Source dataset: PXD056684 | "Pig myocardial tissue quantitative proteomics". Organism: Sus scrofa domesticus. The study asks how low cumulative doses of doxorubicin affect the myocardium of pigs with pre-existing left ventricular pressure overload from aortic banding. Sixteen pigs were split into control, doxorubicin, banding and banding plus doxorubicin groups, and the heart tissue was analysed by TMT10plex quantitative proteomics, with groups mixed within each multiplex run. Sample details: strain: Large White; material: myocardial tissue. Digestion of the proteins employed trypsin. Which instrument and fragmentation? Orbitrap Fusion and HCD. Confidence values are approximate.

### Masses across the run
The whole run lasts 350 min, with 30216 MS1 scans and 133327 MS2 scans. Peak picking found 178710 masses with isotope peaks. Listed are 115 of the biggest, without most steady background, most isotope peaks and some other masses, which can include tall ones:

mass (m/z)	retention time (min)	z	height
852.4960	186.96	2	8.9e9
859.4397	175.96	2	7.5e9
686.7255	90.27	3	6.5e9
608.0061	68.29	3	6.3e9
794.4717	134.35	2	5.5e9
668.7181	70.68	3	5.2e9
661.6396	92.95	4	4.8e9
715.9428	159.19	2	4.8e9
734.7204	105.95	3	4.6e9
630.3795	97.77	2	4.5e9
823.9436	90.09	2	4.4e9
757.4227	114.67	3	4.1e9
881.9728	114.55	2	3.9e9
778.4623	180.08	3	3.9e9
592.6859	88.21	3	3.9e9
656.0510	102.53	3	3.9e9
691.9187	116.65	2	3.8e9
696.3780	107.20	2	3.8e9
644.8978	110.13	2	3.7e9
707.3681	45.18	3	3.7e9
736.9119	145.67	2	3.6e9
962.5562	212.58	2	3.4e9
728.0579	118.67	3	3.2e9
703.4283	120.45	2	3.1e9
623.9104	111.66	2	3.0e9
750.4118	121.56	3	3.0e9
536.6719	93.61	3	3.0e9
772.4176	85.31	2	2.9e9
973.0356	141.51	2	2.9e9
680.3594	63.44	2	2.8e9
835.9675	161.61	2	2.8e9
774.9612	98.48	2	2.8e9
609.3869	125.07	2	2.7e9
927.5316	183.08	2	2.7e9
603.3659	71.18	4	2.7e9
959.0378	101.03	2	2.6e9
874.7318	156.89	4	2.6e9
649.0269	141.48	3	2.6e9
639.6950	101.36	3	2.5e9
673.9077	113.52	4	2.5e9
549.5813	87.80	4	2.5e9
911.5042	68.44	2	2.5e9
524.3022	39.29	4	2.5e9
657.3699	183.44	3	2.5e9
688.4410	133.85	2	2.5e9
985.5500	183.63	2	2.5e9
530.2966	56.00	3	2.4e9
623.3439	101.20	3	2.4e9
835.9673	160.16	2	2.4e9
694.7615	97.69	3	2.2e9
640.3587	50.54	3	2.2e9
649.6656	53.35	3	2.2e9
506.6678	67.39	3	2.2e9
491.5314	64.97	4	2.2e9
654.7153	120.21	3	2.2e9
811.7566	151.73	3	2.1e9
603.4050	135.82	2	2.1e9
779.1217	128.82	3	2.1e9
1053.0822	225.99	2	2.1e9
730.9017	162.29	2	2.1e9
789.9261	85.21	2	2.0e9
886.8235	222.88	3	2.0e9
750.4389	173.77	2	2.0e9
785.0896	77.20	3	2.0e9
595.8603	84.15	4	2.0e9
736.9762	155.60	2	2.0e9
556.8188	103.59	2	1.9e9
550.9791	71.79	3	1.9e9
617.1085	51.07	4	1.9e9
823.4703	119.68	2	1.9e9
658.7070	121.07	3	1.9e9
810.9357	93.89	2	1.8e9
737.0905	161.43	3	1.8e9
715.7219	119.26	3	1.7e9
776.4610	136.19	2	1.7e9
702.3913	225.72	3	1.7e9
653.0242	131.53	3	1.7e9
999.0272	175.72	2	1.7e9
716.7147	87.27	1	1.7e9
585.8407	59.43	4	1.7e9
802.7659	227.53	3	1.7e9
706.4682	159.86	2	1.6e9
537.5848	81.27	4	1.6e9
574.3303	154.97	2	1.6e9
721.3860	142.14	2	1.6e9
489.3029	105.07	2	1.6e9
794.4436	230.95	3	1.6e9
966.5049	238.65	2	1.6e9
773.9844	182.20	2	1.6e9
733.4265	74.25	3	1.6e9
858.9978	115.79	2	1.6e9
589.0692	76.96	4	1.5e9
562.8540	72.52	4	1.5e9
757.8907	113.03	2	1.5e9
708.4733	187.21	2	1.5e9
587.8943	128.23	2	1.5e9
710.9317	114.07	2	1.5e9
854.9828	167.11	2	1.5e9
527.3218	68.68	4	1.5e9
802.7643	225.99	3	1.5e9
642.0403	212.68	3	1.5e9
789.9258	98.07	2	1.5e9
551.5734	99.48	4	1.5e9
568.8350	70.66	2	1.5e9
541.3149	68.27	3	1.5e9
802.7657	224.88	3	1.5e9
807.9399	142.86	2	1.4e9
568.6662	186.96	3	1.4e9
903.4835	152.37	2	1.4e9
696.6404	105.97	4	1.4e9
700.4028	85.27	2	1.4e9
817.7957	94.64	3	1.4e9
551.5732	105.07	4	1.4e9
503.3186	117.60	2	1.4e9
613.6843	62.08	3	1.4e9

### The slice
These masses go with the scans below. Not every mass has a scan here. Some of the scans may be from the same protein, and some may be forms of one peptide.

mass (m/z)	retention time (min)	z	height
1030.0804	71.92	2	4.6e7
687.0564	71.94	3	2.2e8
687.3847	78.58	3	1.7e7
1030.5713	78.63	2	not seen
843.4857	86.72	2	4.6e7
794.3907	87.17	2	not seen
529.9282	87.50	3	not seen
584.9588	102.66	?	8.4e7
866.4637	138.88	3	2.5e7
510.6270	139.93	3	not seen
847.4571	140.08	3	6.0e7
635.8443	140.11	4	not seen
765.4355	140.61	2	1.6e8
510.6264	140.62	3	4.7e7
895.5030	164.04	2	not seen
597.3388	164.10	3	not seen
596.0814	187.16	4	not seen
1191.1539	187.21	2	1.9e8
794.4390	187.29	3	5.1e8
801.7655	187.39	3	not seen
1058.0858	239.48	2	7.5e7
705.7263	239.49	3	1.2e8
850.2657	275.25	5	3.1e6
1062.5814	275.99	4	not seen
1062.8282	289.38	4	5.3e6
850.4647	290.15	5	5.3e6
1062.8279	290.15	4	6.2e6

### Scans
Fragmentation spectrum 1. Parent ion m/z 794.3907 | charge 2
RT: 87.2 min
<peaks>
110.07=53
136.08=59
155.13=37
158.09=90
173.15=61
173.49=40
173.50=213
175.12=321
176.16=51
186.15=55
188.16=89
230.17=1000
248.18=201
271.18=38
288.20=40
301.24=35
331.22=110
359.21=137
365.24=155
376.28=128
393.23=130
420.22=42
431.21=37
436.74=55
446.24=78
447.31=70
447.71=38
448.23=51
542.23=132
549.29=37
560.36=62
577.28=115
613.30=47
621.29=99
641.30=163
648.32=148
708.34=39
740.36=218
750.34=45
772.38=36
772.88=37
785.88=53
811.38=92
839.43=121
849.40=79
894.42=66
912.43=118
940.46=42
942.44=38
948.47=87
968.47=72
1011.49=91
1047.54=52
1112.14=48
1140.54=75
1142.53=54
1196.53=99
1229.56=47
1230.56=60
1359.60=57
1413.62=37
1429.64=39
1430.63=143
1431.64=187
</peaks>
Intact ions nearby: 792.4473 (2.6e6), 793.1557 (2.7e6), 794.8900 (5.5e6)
Proposed sequence: (+229.16)-ESMAYTVEC(+57.02)LR (99%)
From: Cytochrome b-c1 complex subunit 2, mitochondrial (A0A480ZC83)
Annotation: 230.17 -> cleaved tag, 175.12 -> y1, 648.32 -> b4, 359.21 -> b1, 912.43 -> b6, 577.28 -> b3, 331.22 -> a1, 811.38 -> b5, 1011.49 -> b7, 158.09 -> y1-NH3, 446.24 -> b2, 1140.54 -> b8, 894.42 -> b6-H2O, 1230.56 -> y10 isotope, 136.08 -> imm(Y), 1142.53 -> y9, 785.88 -> p-NH3 2+, 448.23 -> y3, 1229.56 -> y10, 940.46 -> y7, 288.20 -> y2, 271.18 -> y2-NH3, 431.21 -> y3-NH3, 549.29 -> a3

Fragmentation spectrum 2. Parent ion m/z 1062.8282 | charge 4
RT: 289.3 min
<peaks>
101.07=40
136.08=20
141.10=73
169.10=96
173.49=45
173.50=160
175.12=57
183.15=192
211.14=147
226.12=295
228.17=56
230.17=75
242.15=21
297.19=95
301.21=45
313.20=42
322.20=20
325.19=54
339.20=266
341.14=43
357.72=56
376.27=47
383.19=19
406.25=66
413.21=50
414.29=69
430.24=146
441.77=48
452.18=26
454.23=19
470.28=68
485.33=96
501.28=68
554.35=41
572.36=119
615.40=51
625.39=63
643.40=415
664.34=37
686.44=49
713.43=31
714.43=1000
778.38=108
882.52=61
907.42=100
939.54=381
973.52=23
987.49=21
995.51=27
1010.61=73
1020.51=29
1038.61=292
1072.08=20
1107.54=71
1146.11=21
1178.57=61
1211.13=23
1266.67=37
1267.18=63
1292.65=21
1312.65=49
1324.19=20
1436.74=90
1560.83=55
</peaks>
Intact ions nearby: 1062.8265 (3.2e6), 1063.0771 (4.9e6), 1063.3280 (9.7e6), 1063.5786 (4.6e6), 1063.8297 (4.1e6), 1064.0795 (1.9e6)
Proposed sequence: (+229.16)-ALASAAPAGVPLQPQDLEFTRLPN(+0.98)GLVIASLENYAPASR (90%)
From: Cytochrome b-c1 complex subunit 2, mitochondrial (A0A480ZC83)
Annotation: 714.43 -> b6, 643.40 -> b5, 939.54 -> b9, 226.12 -> internal QP, 1038.61 -> b10, 339.20 -> internal PLQ, 183.15 -> internal PL-CO, 211.14 -> internal PL, 430.24 -> y4, 572.36 -> b4, 778.38 -> y7, 907.42 -> y8, 169.10 -> internal AP, 485.33 -> b3, 1436.74 -> y26 2+, 230.17 -> cleaved tag, 1010.61 -> a10, 141.10 -> internal AP-CO, 1107.54 -> y10, 414.29 -> b2, 501.28 -> y5, 1267.18 -> y23 2+ isotope, 625.39 -> b5-H2O, 1178.57 -> y11, 882.52 -> b8, 175.12 -> y1, 1560.83 -> y15, 325.19 -> internal PAGV, 615.40 -> a5, 413.21 -> y4-NH3, 686.44 -> a6, 301.21 -> b1, 341.14 -> internal PQD, 554.35 -> b4-H2O, 101.07 -> imm(Q), 664.34 -> y6, 1266.67 -> y23 2+, 1020.51 -> y9, 242.15 -> internal LQ, 1072.08 -> y20 2+, 136.08 -> imm(Y), 1324.19 -> y24 2+, 383.19 -> internal LPN(+0.98)G, 454.23 -> internal PQDL

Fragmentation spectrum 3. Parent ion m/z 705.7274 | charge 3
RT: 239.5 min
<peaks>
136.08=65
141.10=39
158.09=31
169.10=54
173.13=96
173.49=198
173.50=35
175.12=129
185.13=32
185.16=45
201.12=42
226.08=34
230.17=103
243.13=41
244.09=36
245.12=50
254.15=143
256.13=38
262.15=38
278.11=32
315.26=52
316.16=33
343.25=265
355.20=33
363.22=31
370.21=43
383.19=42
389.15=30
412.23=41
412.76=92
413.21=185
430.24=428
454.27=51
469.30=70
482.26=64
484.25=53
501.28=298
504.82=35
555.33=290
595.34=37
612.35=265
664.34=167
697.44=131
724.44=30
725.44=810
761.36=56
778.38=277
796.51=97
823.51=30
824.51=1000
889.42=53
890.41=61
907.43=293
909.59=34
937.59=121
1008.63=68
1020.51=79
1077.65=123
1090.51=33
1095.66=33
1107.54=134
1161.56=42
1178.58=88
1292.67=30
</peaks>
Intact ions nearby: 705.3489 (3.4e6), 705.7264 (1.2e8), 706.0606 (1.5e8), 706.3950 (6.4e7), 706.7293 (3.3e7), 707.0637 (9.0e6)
Compared with scan 2, the neutral mass is about 2133.12 Da lighter. Shared peaks include scan 2's y4, y5, y6, y7, y8, y9, y10 and y11.
Proposed sequence: (+229.16)-LPN(+0.98)GLVIASLENYAPASR (98%)
From: Cytochrome b-c1 complex subunit 2, mitochondrial (A0A480ZC83)
Annotation: 824.51 -> b6, 725.44 -> b5, 430.24 -> y4, 501.28 -> y5, 907.43 -> y8, 555.33 -> b3, 778.38 -> y7, 612.35 -> b4, 343.25 -> b1, 413.21 -> y4-NH3, 664.34 -> y6, 1107.54 -> y10, 697.44 -> a5, 175.12 -> y1, 1077.65 -> b9-H2O, 937.59 -> b7, 230.17 -> cleaved tag, 796.51 -> a6, 173.13 -> internal SL-CO, 1178.58 -> y11, 1020.51 -> y9, 1008.63 -> b8, 136.08 -> imm(Y), 482.26 -> internal PN(+0.98)GLV, 890.41 -> y8-NH3, 761.36 -> y7-NH3, 169.10 -> internal AP, 889.42 -> y8-H2O, 484.25 -> y5-NH3, 315.26 -> a1, 245.12 -> y2-NH3, 201.12 -> internal SL, 383.19 -> internal PN(+0.98)GL, 243.13 -> internal LE, 412.23 -> y4-H2O, 141.10 -> internal AP-CO, 256.13 -> internal PAS, 262.15 -> y2, 595.34 -> internal PN(+0.98)GLVI, 244.09 -> internal EN, 226.08 -> internal EN-H2O, 909.59 -> a7, 1090.51 -> y10-NH3, 1095.66 -> b9, 316.16 -> y3-NH3, 185.13 -> internal IA, 278.11 -> internal NY, 158.09 -> y1-NH3

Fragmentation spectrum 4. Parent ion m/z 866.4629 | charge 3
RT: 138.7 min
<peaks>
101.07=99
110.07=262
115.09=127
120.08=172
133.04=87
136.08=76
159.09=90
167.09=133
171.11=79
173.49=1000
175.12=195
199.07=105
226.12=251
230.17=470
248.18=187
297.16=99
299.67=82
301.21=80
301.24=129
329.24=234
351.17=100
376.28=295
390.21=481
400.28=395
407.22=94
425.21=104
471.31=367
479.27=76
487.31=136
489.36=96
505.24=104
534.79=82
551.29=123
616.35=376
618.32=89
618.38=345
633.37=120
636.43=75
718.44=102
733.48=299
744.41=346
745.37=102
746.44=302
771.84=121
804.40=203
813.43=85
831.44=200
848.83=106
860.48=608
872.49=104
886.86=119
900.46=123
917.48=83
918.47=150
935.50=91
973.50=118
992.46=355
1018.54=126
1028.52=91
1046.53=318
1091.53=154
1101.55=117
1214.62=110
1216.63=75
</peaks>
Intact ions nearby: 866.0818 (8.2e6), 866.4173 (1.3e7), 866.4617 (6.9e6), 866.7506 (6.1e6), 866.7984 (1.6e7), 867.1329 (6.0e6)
Proposed sequence: (+229.16)-AVAFQNPQAQVLENLH(+57.02)AAAYR (90%)
From: Cytochrome b-c1 complex subunit 2, mitochondrial (A0A480ZC83)
Annotation: 860.48 -> b6, 230.17 -> cleaved tag, 400.28 -> b2, 471.31 -> b3, 618.38 -> b4, 746.44 -> b5, 110.07 -> imm(H), 175.12 -> y1, 120.08 -> imm(F), 551.29 -> y5, 1101.55 -> y9, 1214.62 -> y10, 425.21 -> internal PQAQ, 718.44 -> a5, 745.37 -> y6, 101.07 -> imm(Q), 297.16 -> internal PQA, 301.21 -> b1, 136.08 -> imm(Y)

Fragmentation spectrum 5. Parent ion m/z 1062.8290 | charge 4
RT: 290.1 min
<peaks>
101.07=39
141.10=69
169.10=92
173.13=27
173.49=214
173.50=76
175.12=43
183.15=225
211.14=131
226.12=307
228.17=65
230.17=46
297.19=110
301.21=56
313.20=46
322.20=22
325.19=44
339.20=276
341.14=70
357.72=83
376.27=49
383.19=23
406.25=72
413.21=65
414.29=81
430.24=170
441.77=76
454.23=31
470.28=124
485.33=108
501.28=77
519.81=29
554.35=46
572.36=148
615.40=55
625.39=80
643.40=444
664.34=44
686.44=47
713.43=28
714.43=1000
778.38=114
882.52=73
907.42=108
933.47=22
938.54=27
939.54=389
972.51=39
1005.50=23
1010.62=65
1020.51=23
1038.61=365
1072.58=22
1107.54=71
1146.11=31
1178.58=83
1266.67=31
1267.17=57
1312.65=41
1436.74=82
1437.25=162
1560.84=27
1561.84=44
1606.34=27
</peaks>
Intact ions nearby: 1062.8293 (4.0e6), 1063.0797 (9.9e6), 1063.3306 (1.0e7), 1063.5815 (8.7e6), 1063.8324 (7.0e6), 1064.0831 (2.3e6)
The same precursor as scan 2. The peaks in common include that scan's y7, y8, y9, y10, y11, y15, y23 2+ and y26 2+.
Proposed sequence: (+229.16)-ALASAAPAGVPLQPQDLEFTRLPN(+0.98)GLVIASLENYAPASR (85%)
From: Cytochrome b-c1 complex subunit 2, mitochondrial (A0A480ZC83)
Annotation: 714.43 -> b6, 643.40 -> b5, 939.54 -> b9, 1038.61 -> b10, 226.12 -> internal QP, 339.20 -> internal PLQ, 183.15 -> internal PL-CO, 430.24 -> y4, 1437.25 -> y26 2+ isotope, 572.36 -> b4, 211.14 -> internal PL, 778.38 -> y7, 485.33 -> b3, 907.42 -> y8, 169.10 -> internal AP, 1178.58 -> y11, 1436.74 -> y26 2+, 414.29 -> b2, 625.39 -> b5-H2O, 501.28 -> y5, 882.52 -> b8, 1107.54 -> y10, 341.14 -> internal PQD, 141.10 -> internal AP-CO, 413.21 -> y4-NH3, 1010.62 -> a10, 1267.17 -> y23 2+ isotope, 301.21 -> b1, 615.40 -> a5, 686.44 -> a6, 554.35 -> b4-H2O, 230.17 -> cleaved tag, 1561.84 -> y15 isotope, 325.19 -> internal PAGV, 664.34 -> y6, 175.12 -> y1, 101.07 -> imm(Q), 454.23 -> internal PQDL, 1266.67 -> y23 2+, 1560.84 -> y15, 1020.51 -> y9, 383.19 -> internal LPN(+0.98)G

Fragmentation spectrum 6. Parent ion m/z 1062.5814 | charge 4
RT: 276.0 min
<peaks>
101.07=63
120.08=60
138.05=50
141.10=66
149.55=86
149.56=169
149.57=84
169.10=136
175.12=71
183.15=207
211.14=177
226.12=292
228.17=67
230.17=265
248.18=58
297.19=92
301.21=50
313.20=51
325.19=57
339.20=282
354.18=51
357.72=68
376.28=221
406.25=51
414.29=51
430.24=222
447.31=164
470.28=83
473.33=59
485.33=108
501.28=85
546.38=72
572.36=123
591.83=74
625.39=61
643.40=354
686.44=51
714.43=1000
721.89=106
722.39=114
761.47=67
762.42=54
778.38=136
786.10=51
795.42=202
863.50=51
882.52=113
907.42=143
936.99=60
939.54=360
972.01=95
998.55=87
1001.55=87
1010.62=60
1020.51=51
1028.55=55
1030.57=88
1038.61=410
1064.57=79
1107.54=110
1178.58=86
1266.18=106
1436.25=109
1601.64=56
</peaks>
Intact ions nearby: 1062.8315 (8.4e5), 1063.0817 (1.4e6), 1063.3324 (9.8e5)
Against scan 2, this peptide measures about 0.99 Da lighter. The peaks in common include that scan's y1, y4, y5, y7, y8, y9, y10 and y11. Moved by the same mass, divided by the ion's charge: scan 2's y23 2+ to 1266.18, y26 2+ to 1436.25.
Proposed sequence: (+229.16)-ALASAAPAGVPLQPQDLEFTRLPNGLVIASLENYAPASR (99%)
From: Cytochrome b-c1 complex subunit 2, mitochondrial (A0A480ZC83)
Annotation: 714.43 -> b6, 1038.61 -> b10, 939.54 -> b9, 643.40 -> b5, 226.12 -> internal QP, 339.20 -> internal PLQ, 230.17 -> cleaved tag, 430.24 -> y4, 183.15 -> internal PL-CO, 211.14 -> internal PL, 907.42 -> y8, 778.38 -> y7, 169.10 -> internal AP, 572.36 -> b4, 882.52 -> b8, 1107.54 -> y10, 1436.25 -> y26 2+, 485.33 -> b3, 1266.18 -> y23 2+, 1178.58 -> y11, 501.28 -> y5, 175.12 -> y1, 141.10 -> internal AP-CO, 101.07 -> imm(Q), 625.39 -> b5-H2O, 1010.62 -> a10, 120.08 -> imm(F), 325.19 -> internal LPN, 414.29 -> b2, 686.44 -> a6, 1020.51 -> y9, 354.18 -> internal QPQ, 301.21 -> b1

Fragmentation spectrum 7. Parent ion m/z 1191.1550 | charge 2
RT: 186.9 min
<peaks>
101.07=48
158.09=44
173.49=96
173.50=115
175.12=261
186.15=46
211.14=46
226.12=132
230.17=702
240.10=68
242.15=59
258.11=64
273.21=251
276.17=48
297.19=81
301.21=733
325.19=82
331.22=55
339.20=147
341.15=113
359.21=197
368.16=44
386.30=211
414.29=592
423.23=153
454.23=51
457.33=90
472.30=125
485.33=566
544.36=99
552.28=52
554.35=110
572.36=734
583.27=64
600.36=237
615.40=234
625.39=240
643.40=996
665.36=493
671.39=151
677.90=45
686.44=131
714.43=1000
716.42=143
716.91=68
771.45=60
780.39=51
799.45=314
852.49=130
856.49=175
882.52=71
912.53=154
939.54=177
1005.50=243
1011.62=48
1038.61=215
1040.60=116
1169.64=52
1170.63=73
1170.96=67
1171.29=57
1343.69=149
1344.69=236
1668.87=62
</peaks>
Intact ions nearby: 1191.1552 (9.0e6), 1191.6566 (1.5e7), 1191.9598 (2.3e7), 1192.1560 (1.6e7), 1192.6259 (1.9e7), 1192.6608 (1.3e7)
Against scan 6, this peptide measures about 1866.00 Da lighter. The peaks in common include that scan's b3, b4, b5, b6, b8, b9, b10 and y1.
Proposed sequence: (+229.16)-ALASAAPAGVPLQPQDLEFTR (99%)
From: Cytochrome b-c1 complex subunit 2, mitochondrial (A0A480ZC83)
Annotation: 714.43 -> b6, 643.40 -> b5, 572.36 -> b4, 301.21 -> b1, 230.17 -> cleaved tag, 414.29 -> b2, 485.33 -> b3, 665.36 -> y5, 175.12 -> y1, 273.21 -> a1, 1005.50 -> y8, 625.39 -> b5-H2O, 1344.69 -> y11 isotope, 615.40 -> a5, 1038.61 -> b10, 386.30 -> a2, 939.54 -> b9, 423.23 -> y3, 1343.69 -> y11, 339.20 -> internal PLQ, 226.12 -> internal QP, 686.44 -> a6, 341.15 -> internal PQD, 554.35 -> b4-H2O, 544.36 -> a4, 457.33 -> a3, 325.19 -> internal PAGV, 882.52 -> b8, 583.27 -> internal PQDLE, 242.15 -> internal LQ, 552.28 -> y4, 454.23 -> internal PQDL, 780.39 -> y6, 101.07 -> imm(Q), 276.17 -> y2, 211.14 -> internal PL, 158.09 -> y1-NH3
Apparently also in the isolation window: (+229.16)-ELQAQLQEQQVQVEM(+15.99)DMSK(+229.16)PDLTAALR, 3+, precursor 1191.96. Ions: 472.30 -> b2, 600.36 -> b3, 671.39 -> b4, 799.45 -> b5, 856.49 -> y8, 912.53 -> b6, 1040.60 -> b7, 1169.64 -> b8

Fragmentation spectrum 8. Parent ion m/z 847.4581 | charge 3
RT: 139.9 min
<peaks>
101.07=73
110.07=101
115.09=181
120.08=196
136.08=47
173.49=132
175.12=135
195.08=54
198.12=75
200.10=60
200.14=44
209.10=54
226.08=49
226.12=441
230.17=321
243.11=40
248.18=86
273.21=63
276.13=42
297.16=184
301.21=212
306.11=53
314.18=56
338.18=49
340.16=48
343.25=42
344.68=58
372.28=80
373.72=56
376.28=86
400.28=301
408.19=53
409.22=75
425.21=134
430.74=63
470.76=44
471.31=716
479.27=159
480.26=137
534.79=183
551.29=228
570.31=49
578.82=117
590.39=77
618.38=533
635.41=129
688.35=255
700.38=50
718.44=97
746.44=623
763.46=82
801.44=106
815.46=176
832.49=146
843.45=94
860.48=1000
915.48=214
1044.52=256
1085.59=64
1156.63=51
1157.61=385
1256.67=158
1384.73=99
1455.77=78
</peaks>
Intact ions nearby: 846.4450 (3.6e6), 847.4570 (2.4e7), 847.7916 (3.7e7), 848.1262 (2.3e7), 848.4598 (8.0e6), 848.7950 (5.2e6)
Relative to scan 4, the neutral mass is about 57.01 Da lighter. Shared peaks include scan 4's b1, b2, b3, b4, b5, b6, y1 and y5. Moved by the same mass: that scan's y6 to 688.35, y9 to 1044.52, y10 to 1157.61.
Proposed sequence: (+229.16)-AVAFQNPQAQVLENLHAAAYR (99%)
From: Cytochrome b-c1 complex subunit 2, mitochondrial (A0A480ZC83)
Annotation: 860.48 -> b6, 471.31 -> b3, 746.44 -> b5, 618.38 -> b4, 226.12 -> internal PQ, 1157.61 -> y10, 230.17 -> cleaved tag, 400.28 -> b2, 1044.52 -> y9, 688.35 -> y6, 551.29 -> y5, 915.48 -> y8, 301.21 -> b1, 120.08 -> imm(F), 297.16 -> internal PQA, 1256.67 -> y11, 832.49 -> a6, 480.26 -> y4, 175.12 -> y1, 425.21 -> internal PQAQ, 801.44 -> y7, 110.07 -> imm(H), 1384.73 -> y12, 718.44 -> a5, 843.45 -> b6-NH3, 372.28 -> a2, 1455.77 -> y13, 590.39 -> a4, 409.22 -> y3, 198.12 -> internal PQ-CO, 101.07 -> imm(Q), 1085.59 -> b8, 273.21 -> a1, 200.10 -> internal QA, 344.68 -> y6 2+, 209.10 -> internal HA, 1156.63 -> b9, 338.18 -> y2, 570.31 -> y10-H2O 2+, 340.16 -> internal QNP, 136.08 -> imm(Y), 276.13 -> internal FQ, 243.11 -> internal QN

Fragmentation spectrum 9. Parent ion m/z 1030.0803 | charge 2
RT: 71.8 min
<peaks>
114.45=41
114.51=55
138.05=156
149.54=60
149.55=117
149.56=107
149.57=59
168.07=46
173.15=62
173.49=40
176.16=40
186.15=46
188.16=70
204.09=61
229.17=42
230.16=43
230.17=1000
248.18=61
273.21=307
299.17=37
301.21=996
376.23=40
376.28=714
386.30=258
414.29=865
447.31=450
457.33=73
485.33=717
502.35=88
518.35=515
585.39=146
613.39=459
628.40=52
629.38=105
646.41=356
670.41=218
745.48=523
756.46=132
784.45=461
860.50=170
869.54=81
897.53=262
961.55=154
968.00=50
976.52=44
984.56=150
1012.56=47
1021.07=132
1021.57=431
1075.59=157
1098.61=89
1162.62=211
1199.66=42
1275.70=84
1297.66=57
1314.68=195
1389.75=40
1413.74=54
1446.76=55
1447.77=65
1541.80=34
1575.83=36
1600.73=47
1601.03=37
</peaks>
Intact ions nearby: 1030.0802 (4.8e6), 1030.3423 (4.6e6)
Proposed sequence: (+229.16)-AIAQGNLSNTDVQAAK(+229.16) (99%)
From: a variant or close relative of Cytochrome b-c1 complex subunit 2, mitochondrial (A0A480ZC83)
Annotation: 230.17 -> cleaved tag, 301.21 -> b1, 414.29 -> b2, 485.33 -> b3, 376.28 -> y1, 745.48 -> y5, 518.35 -> y3, 784.45 -> b6, 613.39 -> b4, 447.31 -> y2, 1021.57 -> p-NH3 2+, 646.41 -> y4, 273.21 -> a1, 897.53 -> b7, 386.30 -> a2, 670.41 -> b5, 1162.62 -> y9, 1314.68 -> b11, 860.50 -> y6, 1075.59 -> y8, 961.55 -> y7, 984.56 -> b8, 585.39 -> a4, 756.46 -> a6, 1021.07 -> p-H2O 2+, 629.38 -> y4-NH3, 1098.61 -> b9, 1275.70 -> y10, 869.54 -> a7, 457.33 -> a3, 1447.77 -> y12 isotope, 1297.66 -> b11-NH3, 1446.76 -> y12, 1413.74 -> b12, 628.40 -> y4-H2O, 1199.66 -> b10, 1389.75 -> y11, 299.17 -> internal VQA, 1541.80 -> b13

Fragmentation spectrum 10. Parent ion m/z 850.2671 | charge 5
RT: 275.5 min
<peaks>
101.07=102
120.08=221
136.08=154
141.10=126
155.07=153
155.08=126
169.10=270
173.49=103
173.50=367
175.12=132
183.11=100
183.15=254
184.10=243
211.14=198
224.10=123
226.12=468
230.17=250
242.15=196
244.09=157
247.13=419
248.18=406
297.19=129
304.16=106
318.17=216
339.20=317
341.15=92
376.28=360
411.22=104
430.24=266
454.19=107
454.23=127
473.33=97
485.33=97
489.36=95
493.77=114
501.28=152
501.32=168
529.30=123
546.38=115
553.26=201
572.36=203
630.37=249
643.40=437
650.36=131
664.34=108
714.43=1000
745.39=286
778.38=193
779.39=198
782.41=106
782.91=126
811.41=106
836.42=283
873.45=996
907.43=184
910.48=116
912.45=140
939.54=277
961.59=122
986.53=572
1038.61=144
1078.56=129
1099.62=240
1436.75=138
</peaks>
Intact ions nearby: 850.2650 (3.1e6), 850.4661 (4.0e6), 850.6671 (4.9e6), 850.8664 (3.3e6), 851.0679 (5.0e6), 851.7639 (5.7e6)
Same neutral mass as scan 6, at another charge. Shared peaks include that scan's b6, b9, b10, y1, y4, y5, y7 and y8.
Proposed sequence: (+229.16)-ALASAAPAGVPLQPQDLEFTRLPNGLVIASLENYAPASR (90%)
From: Cytochrome b-c1 complex subunit 2, mitochondrial (A0A480ZC83)
Annotation: 714.43 -> b6, 226.12 -> internal PAG, 643.40 -> b5, 339.20 -> internal PLQ, 939.54 -> b9, 430.24 -> y4, 230.17 -> cleaved tag, 120.08 -> imm(F), 572.36 -> b4, 778.38 -> y7, 907.43 -> y8, 136.08 -> imm(Y), 501.28 -> y5, 1038.61 -> b10, 175.12 -> y1, 454.23 -> internal PQDL, 664.34 -> y6, 101.07 -> imm(Q), 485.33 -> b3, 341.15 -> internal PQD

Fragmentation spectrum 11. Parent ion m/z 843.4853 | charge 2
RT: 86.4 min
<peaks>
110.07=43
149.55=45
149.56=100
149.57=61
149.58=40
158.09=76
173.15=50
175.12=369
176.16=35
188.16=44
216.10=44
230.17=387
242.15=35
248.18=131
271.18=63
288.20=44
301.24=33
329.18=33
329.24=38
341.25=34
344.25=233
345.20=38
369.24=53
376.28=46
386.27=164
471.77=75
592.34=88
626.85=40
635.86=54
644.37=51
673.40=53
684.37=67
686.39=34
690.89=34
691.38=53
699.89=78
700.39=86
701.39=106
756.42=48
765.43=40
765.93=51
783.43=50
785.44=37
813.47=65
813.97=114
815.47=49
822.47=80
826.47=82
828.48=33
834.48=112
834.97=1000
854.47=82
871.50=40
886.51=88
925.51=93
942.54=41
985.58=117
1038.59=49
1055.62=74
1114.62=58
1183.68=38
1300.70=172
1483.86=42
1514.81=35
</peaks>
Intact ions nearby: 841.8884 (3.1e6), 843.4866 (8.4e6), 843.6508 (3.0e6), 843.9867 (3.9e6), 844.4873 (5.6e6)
Proposed sequence: (+229.16)-RWEVAALQSQLR (99%)
From: Cytochrome b-c1 complex subunit 2, mitochondrial (A0A480ZC83)
Annotation: 834.97 -> p-NH3 2+, 230.17 -> cleaved tag, 175.12 -> y1, 1300.70 -> y11, 386.27 -> b1, 985.58 -> y9, 834.48 -> p-H2O 2+, 701.39 -> b3, 925.51 -> b6-NH3, 886.51 -> y8, 592.34 -> b8 2+, 700.39 -> b10 2+ isotope, 854.47 -> b5-NH3, 699.89 -> b10 2+, 158.09 -> y1-NH3, 471.77 -> b6 2+, 1055.62 -> b7, 684.37 -> b3-NH3, 271.18 -> y2-NH3, 1114.62 -> y10, 635.86 -> b9 2+, 691.38 -> b10-H2O 2+ isotope, 673.40 -> a3, 783.43 -> b4-NH3, 1038.59 -> b7-NH3, 815.47 -> y7, 216.10 -> internal QS, 288.20 -> y2, 942.54 -> b6, 871.50 -> b5, 626.85 -> b9-H2O 2+, 1183.68 -> b8, 242.15 -> internal LQ, 690.89 -> b10-H2O 2+, 329.18 -> internal LQS

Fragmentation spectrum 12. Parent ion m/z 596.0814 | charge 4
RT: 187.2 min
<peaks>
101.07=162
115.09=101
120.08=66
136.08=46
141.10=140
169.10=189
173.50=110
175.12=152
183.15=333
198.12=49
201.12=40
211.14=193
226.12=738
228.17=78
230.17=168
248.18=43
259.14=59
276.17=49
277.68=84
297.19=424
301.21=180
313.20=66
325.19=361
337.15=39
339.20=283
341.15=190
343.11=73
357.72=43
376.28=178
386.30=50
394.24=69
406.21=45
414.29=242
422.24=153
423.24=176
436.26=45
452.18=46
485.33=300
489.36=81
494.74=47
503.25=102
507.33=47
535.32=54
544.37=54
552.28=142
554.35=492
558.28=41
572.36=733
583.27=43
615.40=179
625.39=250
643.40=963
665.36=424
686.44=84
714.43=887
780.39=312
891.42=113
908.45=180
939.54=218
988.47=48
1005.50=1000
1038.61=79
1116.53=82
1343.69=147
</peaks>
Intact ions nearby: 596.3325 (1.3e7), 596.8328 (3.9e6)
Same neutral mass as scan 7, in a different charge state and at about the same time. The peaks in common include that scan's y1, y2, y3, y4, y5, y6, y8 and y11.
Proposed sequence: (+229.16)-ALASAAPAGVPLQPQDLEFTR (99%)
From: Cytochrome b-c1 complex subunit 2, mitochondrial (A0A480ZC83)
Annotation: 1005.50 -> y8, 643.40 -> b5, 714.43 -> b6, 226.12 -> internal QP, 572.36 -> b4, 554.35 -> b4-H2O, 665.36 -> y5, 325.19 -> internal PAGV, 183.15 -> internal PL-CO, 780.39 -> y6, 485.33 -> b3, 339.20 -> internal PLQ, 625.39 -> b5-H2O, 414.29 -> b2, 939.54 -> b9, 211.14 -> internal PL, 341.15 -> internal PQD, 169.10 -> internal AP, 908.45 -> y7, 301.21 -> b1, 615.40 -> a5, 423.24 -> y3, 230.17 -> cleaved tag, 101.07 -> imm(Q), 422.24 -> internal PAGVP, 175.12 -> y1, 1343.69 -> y11, 552.28 -> y4, 141.10 -> internal AP-CO, 891.42 -> y7-NH3, 503.25 -> y8 2+, 686.44 -> a6, 1116.53 -> y9-NH3, 1038.61 -> b10, 120.08 -> imm(F), 259.14 -> y2-NH3, 535.32 -> internal PAGVPL, 544.37 -> a4, 386.30 -> a2, 198.12 -> internal QP-CO, 276.17 -> y2, 988.47 -> y8-NH3, 494.74 -> y8-NH3 2+, 406.21 -> y3-NH3, 436.26 -> internal PLQP, 583.27 -> internal PQDLE, 558.28 -> y9-H2O 2+

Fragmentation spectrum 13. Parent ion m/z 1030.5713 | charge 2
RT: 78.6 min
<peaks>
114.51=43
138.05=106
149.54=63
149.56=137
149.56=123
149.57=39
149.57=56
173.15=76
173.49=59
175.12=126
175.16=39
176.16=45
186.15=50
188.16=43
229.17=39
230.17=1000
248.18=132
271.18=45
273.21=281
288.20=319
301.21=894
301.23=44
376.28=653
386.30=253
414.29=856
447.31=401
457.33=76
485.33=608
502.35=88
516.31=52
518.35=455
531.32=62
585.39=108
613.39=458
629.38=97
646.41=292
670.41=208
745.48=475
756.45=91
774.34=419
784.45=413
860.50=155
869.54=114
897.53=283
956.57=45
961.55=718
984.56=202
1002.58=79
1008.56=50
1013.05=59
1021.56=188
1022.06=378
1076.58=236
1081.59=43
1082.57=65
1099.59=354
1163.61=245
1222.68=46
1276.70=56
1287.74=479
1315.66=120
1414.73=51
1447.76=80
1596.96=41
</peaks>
Compared with scan 9, this peptide measures about 0.98 Da heavier. Recurring here: that scan's b8, y1, y2, y3, y4, y5, y6 and y7. Moved by the same mass: scan 9's b9 to 1099.59, b11 to 1315.66, b12 to 1414.73, y8 to 1076.58, y9 to 1163.61.
Proposed sequence: (+229.16)-AIAQGNLSN(+0.98)TDVQAAK(+229.16) (99%)
From: a variant or close relative of Cytochrome b-c1 complex subunit 2, mitochondrial (A0A480ZC83)
Annotation: 230.17 -> cleaved tag, 301.21 -> b1, 414.29 -> b2, 961.55 -> y7, 376.28 -> y1, 485.33 -> b3, 745.48 -> y5, 613.39 -> b4, 518.35 -> y3, 784.45 -> b6, 447.31 -> y2, 1022.06 -> p-NH3 2+, 1099.59 -> b9, 646.41 -> y4, 897.53 -> b7, 273.21 -> a1, 386.30 -> a2, 1163.61 -> y9, 1076.58 -> y8, 670.41 -> b5, 984.56 -> b8, 1021.56 -> p-H2O 2+, 860.50 -> y6, 1315.66 -> b11, 869.54 -> a7, 585.39 -> a4, 629.38 -> y4-NH3, 756.45 -> a6, 1447.76 -> y12, 457.33 -> a3, 1082.57 -> b9-NH3, 1276.70 -> y10, 1414.73 -> b12, 956.57 -> a8, 1081.59 -> b9-H2O

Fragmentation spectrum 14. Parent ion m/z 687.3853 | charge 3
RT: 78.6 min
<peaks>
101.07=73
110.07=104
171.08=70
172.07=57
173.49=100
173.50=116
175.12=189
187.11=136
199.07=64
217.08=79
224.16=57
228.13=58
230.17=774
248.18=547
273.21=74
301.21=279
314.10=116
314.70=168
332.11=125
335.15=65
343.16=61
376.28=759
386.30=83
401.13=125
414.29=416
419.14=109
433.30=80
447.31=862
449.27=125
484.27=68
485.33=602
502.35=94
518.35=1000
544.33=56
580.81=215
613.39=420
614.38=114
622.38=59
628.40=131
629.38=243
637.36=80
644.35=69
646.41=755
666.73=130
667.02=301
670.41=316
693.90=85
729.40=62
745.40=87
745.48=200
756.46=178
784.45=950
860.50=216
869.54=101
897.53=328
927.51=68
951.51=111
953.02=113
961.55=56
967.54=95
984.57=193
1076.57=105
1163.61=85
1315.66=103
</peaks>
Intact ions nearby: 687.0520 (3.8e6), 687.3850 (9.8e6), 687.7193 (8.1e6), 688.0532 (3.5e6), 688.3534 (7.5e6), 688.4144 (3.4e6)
The same neutral mass as scan 13, at another charge and at about the same time. The peaks in common include scan 13's y2, y3, y4, y5, y6, y7, y8 and y9.
Proposed sequence: (+229.16)-AIAQGNLSN(+0.98)TDVQAAK(+229.16) (99%)
From: a variant or close relative of Cytochrome b-c1 complex subunit 2, mitochondrial (A0A480ZC83)
Annotation: 518.35 -> y3, 784.45 -> b6, 447.31 -> y2, 230.17 -> cleaved tag, 376.28 -> y1, 646.41 -> y4, 485.33 -> b3, 613.39 -> b4, 414.29 -> b2, 897.53 -> b7, 670.41 -> b5, 301.21 -> b1, 629.38 -> y4-NH3, 860.50 -> y6, 745.48 -> y5, 984.57 -> b8, 756.46 -> a6, 628.40 -> y4-H2O, 332.11 -> internal N(+0.98)TD, 314.10 -> internal N(+0.98)TD-H2O, 419.14 -> internal SN(+0.98)TD, 1076.57 -> y8, 1315.66 -> b11, 869.54 -> a7, 967.54 -> b8-NH3, 1163.61 -> y9, 386.30 -> a2, 217.08 -> internal N(+0.98)T, 273.21 -> a1, 101.07 -> imm(Q), 199.07 -> internal N(+0.98)T-H2O, 343.16 -> internal DVQ, 228.13 -> internal NL, 224.16 -> y2 2+, 172.07 -> internal GN, 961.55 -> y7

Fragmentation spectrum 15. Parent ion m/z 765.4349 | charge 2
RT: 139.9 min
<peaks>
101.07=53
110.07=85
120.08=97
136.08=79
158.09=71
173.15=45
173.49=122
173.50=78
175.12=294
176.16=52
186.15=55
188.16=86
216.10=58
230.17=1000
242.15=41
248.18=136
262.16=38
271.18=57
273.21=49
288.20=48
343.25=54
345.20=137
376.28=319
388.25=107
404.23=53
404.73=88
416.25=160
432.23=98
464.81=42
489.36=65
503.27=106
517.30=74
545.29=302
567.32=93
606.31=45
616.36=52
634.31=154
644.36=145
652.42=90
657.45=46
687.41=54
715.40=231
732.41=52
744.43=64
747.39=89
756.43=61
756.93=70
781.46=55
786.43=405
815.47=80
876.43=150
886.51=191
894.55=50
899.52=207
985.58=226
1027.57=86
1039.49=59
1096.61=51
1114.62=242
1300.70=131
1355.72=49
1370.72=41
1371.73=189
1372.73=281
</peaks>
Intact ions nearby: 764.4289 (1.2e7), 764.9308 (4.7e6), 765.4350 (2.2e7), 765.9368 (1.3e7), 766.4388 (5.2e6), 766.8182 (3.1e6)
Against scan 11, this peptide measures about 156.10 Da lighter. The peaks in common include that scan's y1, y2, y7, y8 and y9. Shifted by that mass: that scan's b3 to 545.29 (b2 here), b5 to 715.40 (b4 here), b6 to 786.43 (b5 here), b7 to 899.52 (b6 here), b8 to 1027.57 (b7 here).
Proposed sequence: (+229.16)-WEVAALQSQLR (99%)
From: Cytochrome b-c1 complex subunit 2, mitochondrial (A0A480ZC83)
Annotation: 230.17 -> cleaved tag, 786.43 -> b5, 545.29 -> b2, 175.12 -> y1, 1114.62 -> b8, 715.40 -> b4, 985.58 -> y9, 899.52 -> b6, 886.51 -> y8, 416.25 -> b1, 644.36 -> b3, 388.25 -> a1, 1027.57 -> b7, 815.47 -> y7, 517.30 -> a2, 158.09 -> y1-NH3, 756.93 -> p-NH3 2+, 744.43 -> y6, 756.43 -> p-H2O 2+, 216.10 -> internal QS, 271.18 -> y2-NH3, 101.07 -> imm(Q), 616.36 -> a3, 288.20 -> y2, 242.15 -> internal LQ

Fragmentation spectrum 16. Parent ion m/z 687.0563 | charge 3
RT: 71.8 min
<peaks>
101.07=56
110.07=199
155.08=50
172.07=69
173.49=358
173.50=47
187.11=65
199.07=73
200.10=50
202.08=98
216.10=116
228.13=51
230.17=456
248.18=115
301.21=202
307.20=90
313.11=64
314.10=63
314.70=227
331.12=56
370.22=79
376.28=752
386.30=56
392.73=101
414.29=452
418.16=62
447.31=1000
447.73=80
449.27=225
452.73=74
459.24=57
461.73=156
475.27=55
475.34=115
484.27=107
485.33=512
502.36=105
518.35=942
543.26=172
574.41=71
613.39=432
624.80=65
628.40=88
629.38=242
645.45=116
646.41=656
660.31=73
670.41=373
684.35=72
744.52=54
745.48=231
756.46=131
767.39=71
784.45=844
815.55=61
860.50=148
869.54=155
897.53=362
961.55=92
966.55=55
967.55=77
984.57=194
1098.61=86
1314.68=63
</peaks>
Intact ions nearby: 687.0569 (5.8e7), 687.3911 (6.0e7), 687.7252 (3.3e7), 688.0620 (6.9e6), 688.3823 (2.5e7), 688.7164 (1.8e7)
Same neutral mass as scan 9, in a different charge state and at about the same time. Shared peaks include that scan's b11, y1, y2, y3, y4, y5, y6 and y7.
Proposed sequence: (+229.16)-AIAQGNLSNTDVQAAK(+229.16) (99%)
From: a variant or close relative of Cytochrome b-c1 complex subunit 2, mitochondrial (A0A480ZC83)
Annotation: 447.31 -> y2, 518.35 -> y3, 784.45 -> b6, 376.28 -> y1, 646.41 -> y4, 485.33 -> b3, 230.17 -> cleaved tag, 414.29 -> b2, 613.39 -> b4, 670.41 -> b5, 897.53 -> b7, 629.38 -> y4-NH3, 745.48 -> y5, 301.21 -> b1, 984.57 -> b8, 869.54 -> a7, 860.50 -> y6, 756.46 -> a6, 216.10 -> internal NT, 202.08 -> internal SN, 961.55 -> y7, 628.40 -> y4-H2O, 1098.61 -> b9, 172.07 -> internal GN, 313.11 -> internal NTD-H2O, 1314.68 -> b11, 418.16 -> internal SNTD, 331.12 -> internal NTD, 386.30 -> a2, 101.07 -> imm(Q), 228.13 -> internal NL, 200.10 -> internal AQ

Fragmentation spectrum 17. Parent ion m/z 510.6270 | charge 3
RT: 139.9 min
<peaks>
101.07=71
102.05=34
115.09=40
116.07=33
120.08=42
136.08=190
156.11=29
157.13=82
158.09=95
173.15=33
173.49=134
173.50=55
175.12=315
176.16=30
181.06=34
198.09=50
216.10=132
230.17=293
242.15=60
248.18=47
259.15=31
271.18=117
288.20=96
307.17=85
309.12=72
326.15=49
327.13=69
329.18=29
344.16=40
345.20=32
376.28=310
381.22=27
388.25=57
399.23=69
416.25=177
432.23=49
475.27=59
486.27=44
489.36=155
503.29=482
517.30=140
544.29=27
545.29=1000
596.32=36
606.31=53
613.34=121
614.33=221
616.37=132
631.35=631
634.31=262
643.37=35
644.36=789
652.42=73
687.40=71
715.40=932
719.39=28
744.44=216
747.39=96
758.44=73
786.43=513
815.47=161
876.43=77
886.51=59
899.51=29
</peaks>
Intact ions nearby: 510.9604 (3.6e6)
Same neutral mass as scan 15, in a different charge state and at about the same time. Shared peaks include that scan's b4, b5, b6, y1, y2, y6, y7 and y8.
Proposed sequence: (+229.16)-WEVAALQSQLR (99%)
From: Cytochrome b-c1 complex subunit 2, mitochondrial (A0A480ZC83)
Annotation: 545.29 -> b2, 715.40 -> b4, 644.36 -> b3, 631.35 -> y5, 786.43 -> b5, 503.29 -> y4, 175.12 -> y1, 230.17 -> cleaved tag, 614.33 -> y5-NH3, 744.44 -> y6, 416.25 -> b1, 815.47 -> y7, 517.30 -> a2, 216.10 -> internal QS, 616.37 -> a3, 613.34 -> y5-H2O, 271.18 -> y2-NH3, 288.20 -> y2, 158.09 -> y1-NH3, 307.17 -> y5-H2O 2+, 758.44 -> a5, 101.07 -> imm(Q), 687.40 -> a4, 399.23 -> y3-NH3, 242.15 -> internal LQ, 886.51 -> y8, 388.25 -> a1, 198.09 -> internal QS-H2O, 326.15 -> internal QSQ-H2O, 486.27 -> y4-NH3, 344.16 -> internal QSQ, 102.05 -> imm(E), 329.18 -> internal LQS, 899.51 -> b6

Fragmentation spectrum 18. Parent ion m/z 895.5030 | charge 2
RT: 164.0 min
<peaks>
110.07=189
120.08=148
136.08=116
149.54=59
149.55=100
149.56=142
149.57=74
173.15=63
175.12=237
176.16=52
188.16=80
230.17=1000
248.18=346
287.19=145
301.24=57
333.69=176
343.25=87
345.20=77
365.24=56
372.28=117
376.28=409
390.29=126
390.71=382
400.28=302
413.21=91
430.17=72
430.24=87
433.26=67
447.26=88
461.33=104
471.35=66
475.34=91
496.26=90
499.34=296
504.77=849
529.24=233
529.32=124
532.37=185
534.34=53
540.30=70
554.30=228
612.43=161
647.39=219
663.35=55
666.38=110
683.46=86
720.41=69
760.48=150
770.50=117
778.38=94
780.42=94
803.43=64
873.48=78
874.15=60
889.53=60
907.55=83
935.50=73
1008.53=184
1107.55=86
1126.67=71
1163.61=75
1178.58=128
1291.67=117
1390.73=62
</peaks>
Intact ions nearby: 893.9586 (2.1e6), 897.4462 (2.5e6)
Relative to scan 6, this peptide measures about 2457.31 Da lighter. The peaks in common include scan 6's y1, y4, y7, y10 and y11.
Proposed sequence: (+229.16)-GLVIASLENYAPASR (99%)
From: Cytochrome b-c1 complex subunit 2, mitochondrial (A0A480ZC83)
Annotation: 230.17 -> cleaved tag, 400.28 -> b2, 499.34 -> b3, 175.12 -> y1, 612.43 -> b4, 287.19 -> b1, 1178.58 -> y11, 372.28 -> a2, 770.50 -> b6, 1291.67 -> y12, 136.08 -> imm(Y), 778.38 -> y7, 413.21 -> y4-NH3, 430.24 -> y4, 683.46 -> b5, 1107.55 -> y10, 1126.67 -> b9, 471.35 -> a3, 1390.73 -> y13

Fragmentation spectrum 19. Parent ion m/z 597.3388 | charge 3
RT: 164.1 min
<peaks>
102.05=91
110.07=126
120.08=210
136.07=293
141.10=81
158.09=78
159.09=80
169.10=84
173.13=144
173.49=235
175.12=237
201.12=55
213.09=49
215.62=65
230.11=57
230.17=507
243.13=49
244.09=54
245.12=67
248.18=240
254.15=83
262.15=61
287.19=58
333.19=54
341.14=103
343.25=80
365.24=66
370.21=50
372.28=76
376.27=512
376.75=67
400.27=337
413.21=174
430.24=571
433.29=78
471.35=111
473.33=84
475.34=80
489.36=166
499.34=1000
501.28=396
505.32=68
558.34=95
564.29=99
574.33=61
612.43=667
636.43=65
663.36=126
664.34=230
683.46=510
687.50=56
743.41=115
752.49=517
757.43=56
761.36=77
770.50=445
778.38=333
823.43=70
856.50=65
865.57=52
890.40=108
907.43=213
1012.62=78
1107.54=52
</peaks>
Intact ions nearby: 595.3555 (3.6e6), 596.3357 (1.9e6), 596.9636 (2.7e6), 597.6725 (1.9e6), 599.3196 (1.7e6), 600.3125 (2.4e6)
Same neutral mass as scan 18, in a different charge state and at about the same time. Recurring here: that scan's b3, b4, b5, b6, y1, y4, y7 and y10.
Proposed sequence: (+229.16)-GLVIASLENYAPASR (99%)
From: Cytochrome b-c1 complex subunit 2, mitochondrial (A0A480ZC83)
Annotation: 499.34 -> b3, 612.43 -> b4, 430.24 -> y4, 752.49 -> b6-H2O, 683.46 -> b5, 230.17 -> cleaved tag, 770.50 -> b6, 501.28 -> y5, 400.27 -> b2, 778.38 -> y7, 136.07 -> imm(Y), 175.12 -> y1, 664.34 -> y6, 907.43 -> y8, 413.21 -> y4-NH3, 173.13 -> internal SL-CO, 743.41 -> y14-H2O 2+, 471.35 -> a3, 890.40 -> y8-NH3, 102.05 -> imm(E), 169.10 -> internal AP, 141.10 -> internal AP-CO, 158.09 -> y1-NH3, 1012.62 -> b8, 761.36 -> y7-NH3, 372.28 -> a2, 245.12 -> y2-NH3, 215.62 -> y4 2+, 262.15 -> y2, 287.19 -> b1, 201.12 -> internal SL, 244.09 -> internal EN, 333.19 -> y3, 1107.54 -> y10, 865.57 -> b7-H2O, 243.13 -> internal LE

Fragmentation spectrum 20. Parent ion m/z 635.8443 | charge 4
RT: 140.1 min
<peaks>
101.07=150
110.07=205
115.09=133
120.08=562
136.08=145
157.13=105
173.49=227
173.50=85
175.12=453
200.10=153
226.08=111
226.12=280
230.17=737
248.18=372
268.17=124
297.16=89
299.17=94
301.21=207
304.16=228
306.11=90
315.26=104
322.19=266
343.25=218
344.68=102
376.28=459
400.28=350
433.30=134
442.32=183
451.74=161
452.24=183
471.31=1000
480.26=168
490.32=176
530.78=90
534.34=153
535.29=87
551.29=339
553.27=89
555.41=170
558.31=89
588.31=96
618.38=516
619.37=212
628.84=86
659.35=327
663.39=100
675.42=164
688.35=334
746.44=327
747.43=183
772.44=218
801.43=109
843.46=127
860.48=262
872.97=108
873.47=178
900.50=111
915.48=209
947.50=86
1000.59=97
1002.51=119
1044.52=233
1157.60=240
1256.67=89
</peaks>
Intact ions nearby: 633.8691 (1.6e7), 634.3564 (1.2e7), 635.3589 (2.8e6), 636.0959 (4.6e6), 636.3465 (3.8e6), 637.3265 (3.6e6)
The same neutral mass as scan 8, at another charge and at about the same time. Recurring here: scan 8's y5, y6, y6 2+, y7, y8, y9, y10 and y11.
Proposed sequence: (+229.16)-AVAFQNPQAQVLENLHAAAYR (99%)
From: Cytochrome b-c1 complex subunit 2, mitochondrial (A0A480ZC83)
Annotation: 471.31 -> b3, 230.17 -> cleaved tag, 120.08 -> imm(F), 618.38 -> b4, 175.12 -> y1, 400.28 -> b2, 551.29 -> y5, 688.35 -> y6, 746.44 -> b5, 226.12 -> internal PQ, 322.19 -> internal LHA, 860.48 -> b6, 1157.60 -> y10, 1044.52 -> y9, 915.48 -> y8, 301.21 -> b1, 110.07 -> imm(H), 480.26 -> y4, 200.10 -> internal QA, 101.07 -> imm(Q), 136.08 -> imm(Y), 843.46 -> b6-NH3, 801.43 -> y7, 344.68 -> y6 2+, 299.17 -> internal AQV, 1256.67 -> y11, 297.16 -> internal PQA, 628.84 -> y11 2+

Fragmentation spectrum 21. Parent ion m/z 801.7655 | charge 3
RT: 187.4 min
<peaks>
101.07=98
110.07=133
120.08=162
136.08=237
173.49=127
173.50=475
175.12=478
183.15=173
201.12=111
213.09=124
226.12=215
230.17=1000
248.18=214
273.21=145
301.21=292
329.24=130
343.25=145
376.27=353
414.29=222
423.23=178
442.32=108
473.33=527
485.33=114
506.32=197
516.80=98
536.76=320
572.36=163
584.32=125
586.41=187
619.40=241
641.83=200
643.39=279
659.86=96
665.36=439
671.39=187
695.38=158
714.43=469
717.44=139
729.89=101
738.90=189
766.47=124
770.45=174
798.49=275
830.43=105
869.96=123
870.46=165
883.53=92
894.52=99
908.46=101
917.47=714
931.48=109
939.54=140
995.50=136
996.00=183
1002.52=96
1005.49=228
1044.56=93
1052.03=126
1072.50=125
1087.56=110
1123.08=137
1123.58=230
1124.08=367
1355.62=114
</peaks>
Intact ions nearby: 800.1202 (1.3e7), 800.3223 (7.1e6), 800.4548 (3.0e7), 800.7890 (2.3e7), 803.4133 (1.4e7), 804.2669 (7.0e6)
Proposed sequence: no confident match

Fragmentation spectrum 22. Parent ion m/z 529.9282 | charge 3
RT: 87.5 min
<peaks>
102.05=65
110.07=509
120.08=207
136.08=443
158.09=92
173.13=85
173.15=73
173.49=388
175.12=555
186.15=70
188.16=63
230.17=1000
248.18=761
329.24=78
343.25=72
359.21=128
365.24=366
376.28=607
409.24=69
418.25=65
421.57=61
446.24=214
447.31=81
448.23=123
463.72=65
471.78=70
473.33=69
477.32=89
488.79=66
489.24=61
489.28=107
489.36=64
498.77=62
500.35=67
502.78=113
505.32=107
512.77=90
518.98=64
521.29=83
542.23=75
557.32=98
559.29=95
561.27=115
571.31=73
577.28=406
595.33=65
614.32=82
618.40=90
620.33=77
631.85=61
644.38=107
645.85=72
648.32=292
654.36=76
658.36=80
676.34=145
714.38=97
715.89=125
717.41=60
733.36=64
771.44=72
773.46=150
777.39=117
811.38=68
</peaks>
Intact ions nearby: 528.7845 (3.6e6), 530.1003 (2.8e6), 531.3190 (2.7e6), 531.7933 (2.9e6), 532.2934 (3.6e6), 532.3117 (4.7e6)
The same neutral mass as scan 1, in a different charge state and at about the same time. Shared peaks include scan 1's b1, b2, b3, b4, b5, y1 and y3.
Proposed sequence: (+229.16)-ESMAYTVEC(+57.02)LR (99%)
From: Cytochrome b-c1 complex subunit 2, mitochondrial (A0A480ZC83)
Annotation: 230.17 -> cleaved tag, 175.12 -> y1, 136.08 -> imm(Y), 577.28 -> b3, 648.32 -> b4, 446.24 -> b2, 676.34 -> y5, 359.21 -> b1, 448.23 -> y3, 777.39 -> y6, 158.09 -> y1-NH3, 620.33 -> a4, 811.38 -> b5, 418.25 -> a2, 102.05 -> imm(E)

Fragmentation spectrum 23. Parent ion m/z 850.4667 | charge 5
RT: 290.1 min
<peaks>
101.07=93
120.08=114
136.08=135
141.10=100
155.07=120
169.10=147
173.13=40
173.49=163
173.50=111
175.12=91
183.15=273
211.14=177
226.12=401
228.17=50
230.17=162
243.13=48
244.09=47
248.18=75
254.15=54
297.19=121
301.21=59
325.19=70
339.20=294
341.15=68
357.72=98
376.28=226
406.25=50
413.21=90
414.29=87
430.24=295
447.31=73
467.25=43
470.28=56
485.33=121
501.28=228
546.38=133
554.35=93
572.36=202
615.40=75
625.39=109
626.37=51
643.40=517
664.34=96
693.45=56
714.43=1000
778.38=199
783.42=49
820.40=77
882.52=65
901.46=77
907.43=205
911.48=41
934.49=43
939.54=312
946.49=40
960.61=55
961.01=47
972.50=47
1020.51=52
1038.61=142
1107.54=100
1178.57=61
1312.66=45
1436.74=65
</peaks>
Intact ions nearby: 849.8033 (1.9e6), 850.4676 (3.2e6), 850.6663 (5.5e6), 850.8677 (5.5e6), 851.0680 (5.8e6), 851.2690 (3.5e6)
Proposed sequence: (+229.16)-ALASAAPAGVPLQPQDLEFTRLPNGLVIASLENYAPASR isolated at M+1 (65%); else (+229.16)-ALASAAPAGVPLQPQDLEFTRLPN(+0.98)GLVIASLENYAPASR (15%)
From: Cytochrome b-c1 complex subunit 2, mitochondrial (A0A480ZC83)
Annotation (best match): 714.43 -> b6, 643.40 -> b5, 226.12 -> internal QP, 939.54 -> b9, 430.24 -> y4, 339.20 -> internal PLQ, 183.15 -> internal PL-CO, 501.28 -> y5, 907.43 -> y8, 572.36 -> b4, 778.38 -> y7, 211.14 -> internal PL, 230.17 -> cleaved tag, 169.10 -> internal AP, 1038.61 -> b10, 136.08 -> imm(Y), 485.33 -> b3, 120.08 -> imm(F), 625.39 -> b5-H2O, 141.10 -> internal AP-CO, 1107.54 -> y10, 664.34 -> y6, 101.07 -> imm(Q), 554.35 -> b4-H2O, 175.12 -> y1, 413.21 -> y4-NH3, 414.29 -> b2, 615.40 -> a5, 325.19 -> internal LPN, 341.15 -> internal PQD, 882.52 -> b8, 1178.57 -> y11, 301.21 -> b1, 254.15 -> internal GVP, 1020.51 -> y9, 243.13 -> internal LE, 244.09 -> internal QD, 934.49 -> y18-NH3 2+

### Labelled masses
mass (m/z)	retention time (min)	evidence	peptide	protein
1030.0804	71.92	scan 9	(+229.16)-AIAQGNLSNTDVQAAK(+229.16)	a variant or close relative of Cytochrome b-c1 complex subunit 2, mitochondrial (A0A480ZC83)
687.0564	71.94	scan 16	(+229.16)-AIAQGNLSNTDVQAAK(+229.16)	a variant or close relative of Cytochrome b-c1 complex subunit 2, mitochondrial (A0A480ZC83)
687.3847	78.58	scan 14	(+229.16)-AIAQGNLSN(+0.98)TDVQAAK(+229.16)	a variant or close relative of Cytochrome b-c1 complex subunit 2, mitochondrial (A0A480ZC83)
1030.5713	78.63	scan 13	(+229.16)-AIAQGNLSN(+0.98)TDVQAAK(+229.16)	a variant or close relative of Cytochrome b-c1 complex subunit 2, mitochondrial (A0A480ZC83)
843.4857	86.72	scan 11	(+229.16)-RWEVAALQSQLR	Cytochrome b-c1 complex subunit 2, mitochondrial (A0A480ZC83)
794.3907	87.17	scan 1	(+229.16)-ESMAYTVEC(+57.02)LR	Cytochrome b-c1 complex subunit 2, mitochondrial (A0A480ZC83)
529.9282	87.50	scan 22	(+229.16)-ESMAYTVEC(+57.02)LR	Cytochrome b-c1 complex subunit 2, mitochondrial (A0A480ZC83)
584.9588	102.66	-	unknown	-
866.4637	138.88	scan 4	(+229.16)-AVAFQNPQAQVLENLH(+57.02)AAAYR	Cytochrome b-c1 complex subunit 2, mitochondrial (A0A480ZC83)
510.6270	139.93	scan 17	(+229.16)-WEVAALQSQLR	Cytochrome b-c1 complex subunit 2, mitochondrial (A0A480ZC83)
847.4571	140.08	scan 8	(+229.16)-AVAFQNPQAQVLENLHAAAYR	Cytochrome b-c1 complex subunit 2, mitochondrial (A0A480ZC83)
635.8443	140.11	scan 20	(+229.16)-AVAFQNPQAQVLENLHAAAYR	Cytochrome b-c1 complex subunit 2, mitochondrial (A0A480ZC83)
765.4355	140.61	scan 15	(+229.16)-WEVAALQSQLR	Cytochrome b-c1 complex subunit 2, mitochondrial (A0A480ZC83)
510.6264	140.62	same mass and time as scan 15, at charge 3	(+229.16)-WEVAALQSQLR	Cytochrome b-c1 complex subunit 2, mitochondrial (A0A480ZC83)
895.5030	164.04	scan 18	(+229.16)-GLVIASLENYAPASR	Cytochrome b-c1 complex subunit 2, mitochondrial (A0A480ZC83)
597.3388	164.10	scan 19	(+229.16)-GLVIASLENYAPASR	Cytochrome b-c1 complex subunit 2, mitochondrial (A0A480ZC83)
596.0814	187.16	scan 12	(+229.16)-ALASAAPAGVPLQPQDLEFTR	Cytochrome b-c1 complex subunit 2, mitochondrial (A0A480ZC83)
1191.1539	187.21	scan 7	(+229.16)-ALASAAPAGVPLQPQDLEFTR	Cytochrome b-c1 complex subunit 2, mitochondrial (A0A480ZC83)
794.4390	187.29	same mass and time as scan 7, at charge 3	(+229.16)-ALASAAPAGVPLQPQDLEFTR	Cytochrome b-c1 complex subunit 2, mitochondrial (A0A480ZC83)
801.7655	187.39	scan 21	unknown	-
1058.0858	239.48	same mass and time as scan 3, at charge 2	(+229.16)-LPN(+0.98)GLVIASLENYAPASR	Cytochrome b-c1 complex subunit 2, mitochondrial (A0A480ZC83)
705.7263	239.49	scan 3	(+229.16)-LPN(+0.98)GLVIASLENYAPASR	Cytochrome b-c1 complex subunit 2, mitochondrial (A0A480ZC83)
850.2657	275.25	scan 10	(+229.16)-ALASAAPAGVPLQPQDLEFTRLPNGLVIASLENYAPASR	Cytochrome b-c1 complex subunit 2, mitochondrial (A0A480ZC83)
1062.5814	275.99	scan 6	(+229.16)-ALASAAPAGVPLQPQDLEFTRLPNGLVIASLENYAPASR	Cytochrome b-c1 complex subunit 2, mitochondrial (A0A480ZC83)
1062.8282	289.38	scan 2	(+229.16)-ALASAAPAGVPLQPQDLEFTRLPN(+0.98)GLVIASLENYAPASR	Cytochrome b-c1 complex subunit 2, mitochondrial (A0A480ZC83)
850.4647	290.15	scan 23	(+229.16)-ALASAAPAGVPLQPQDLEFTRLPNGLVIASLENYAPASR isolated at M+1 (uncertain)	Cytochrome b-c1 complex subunit 2, mitochondrial (A0A480ZC83)
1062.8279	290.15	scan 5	(+229.16)-ALASAAPAGVPLQPQDLEFTRLPN(+0.98)GLVIASLENYAPASR	Cytochrome b-c1 complex subunit 2, mitochondrial (A0A480ZC83)

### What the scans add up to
- Scans 1, 2, 3, 4, 5, 6, 7, 8, 9, 10, 11, 12, 13, 14, 15, 16, 17, 18, 19, 20, 22 and 23: 9 peptides of Cytochrome b-c1 complex subunit 2, mitochondrial (A0A480ZC83) or of its close relatives.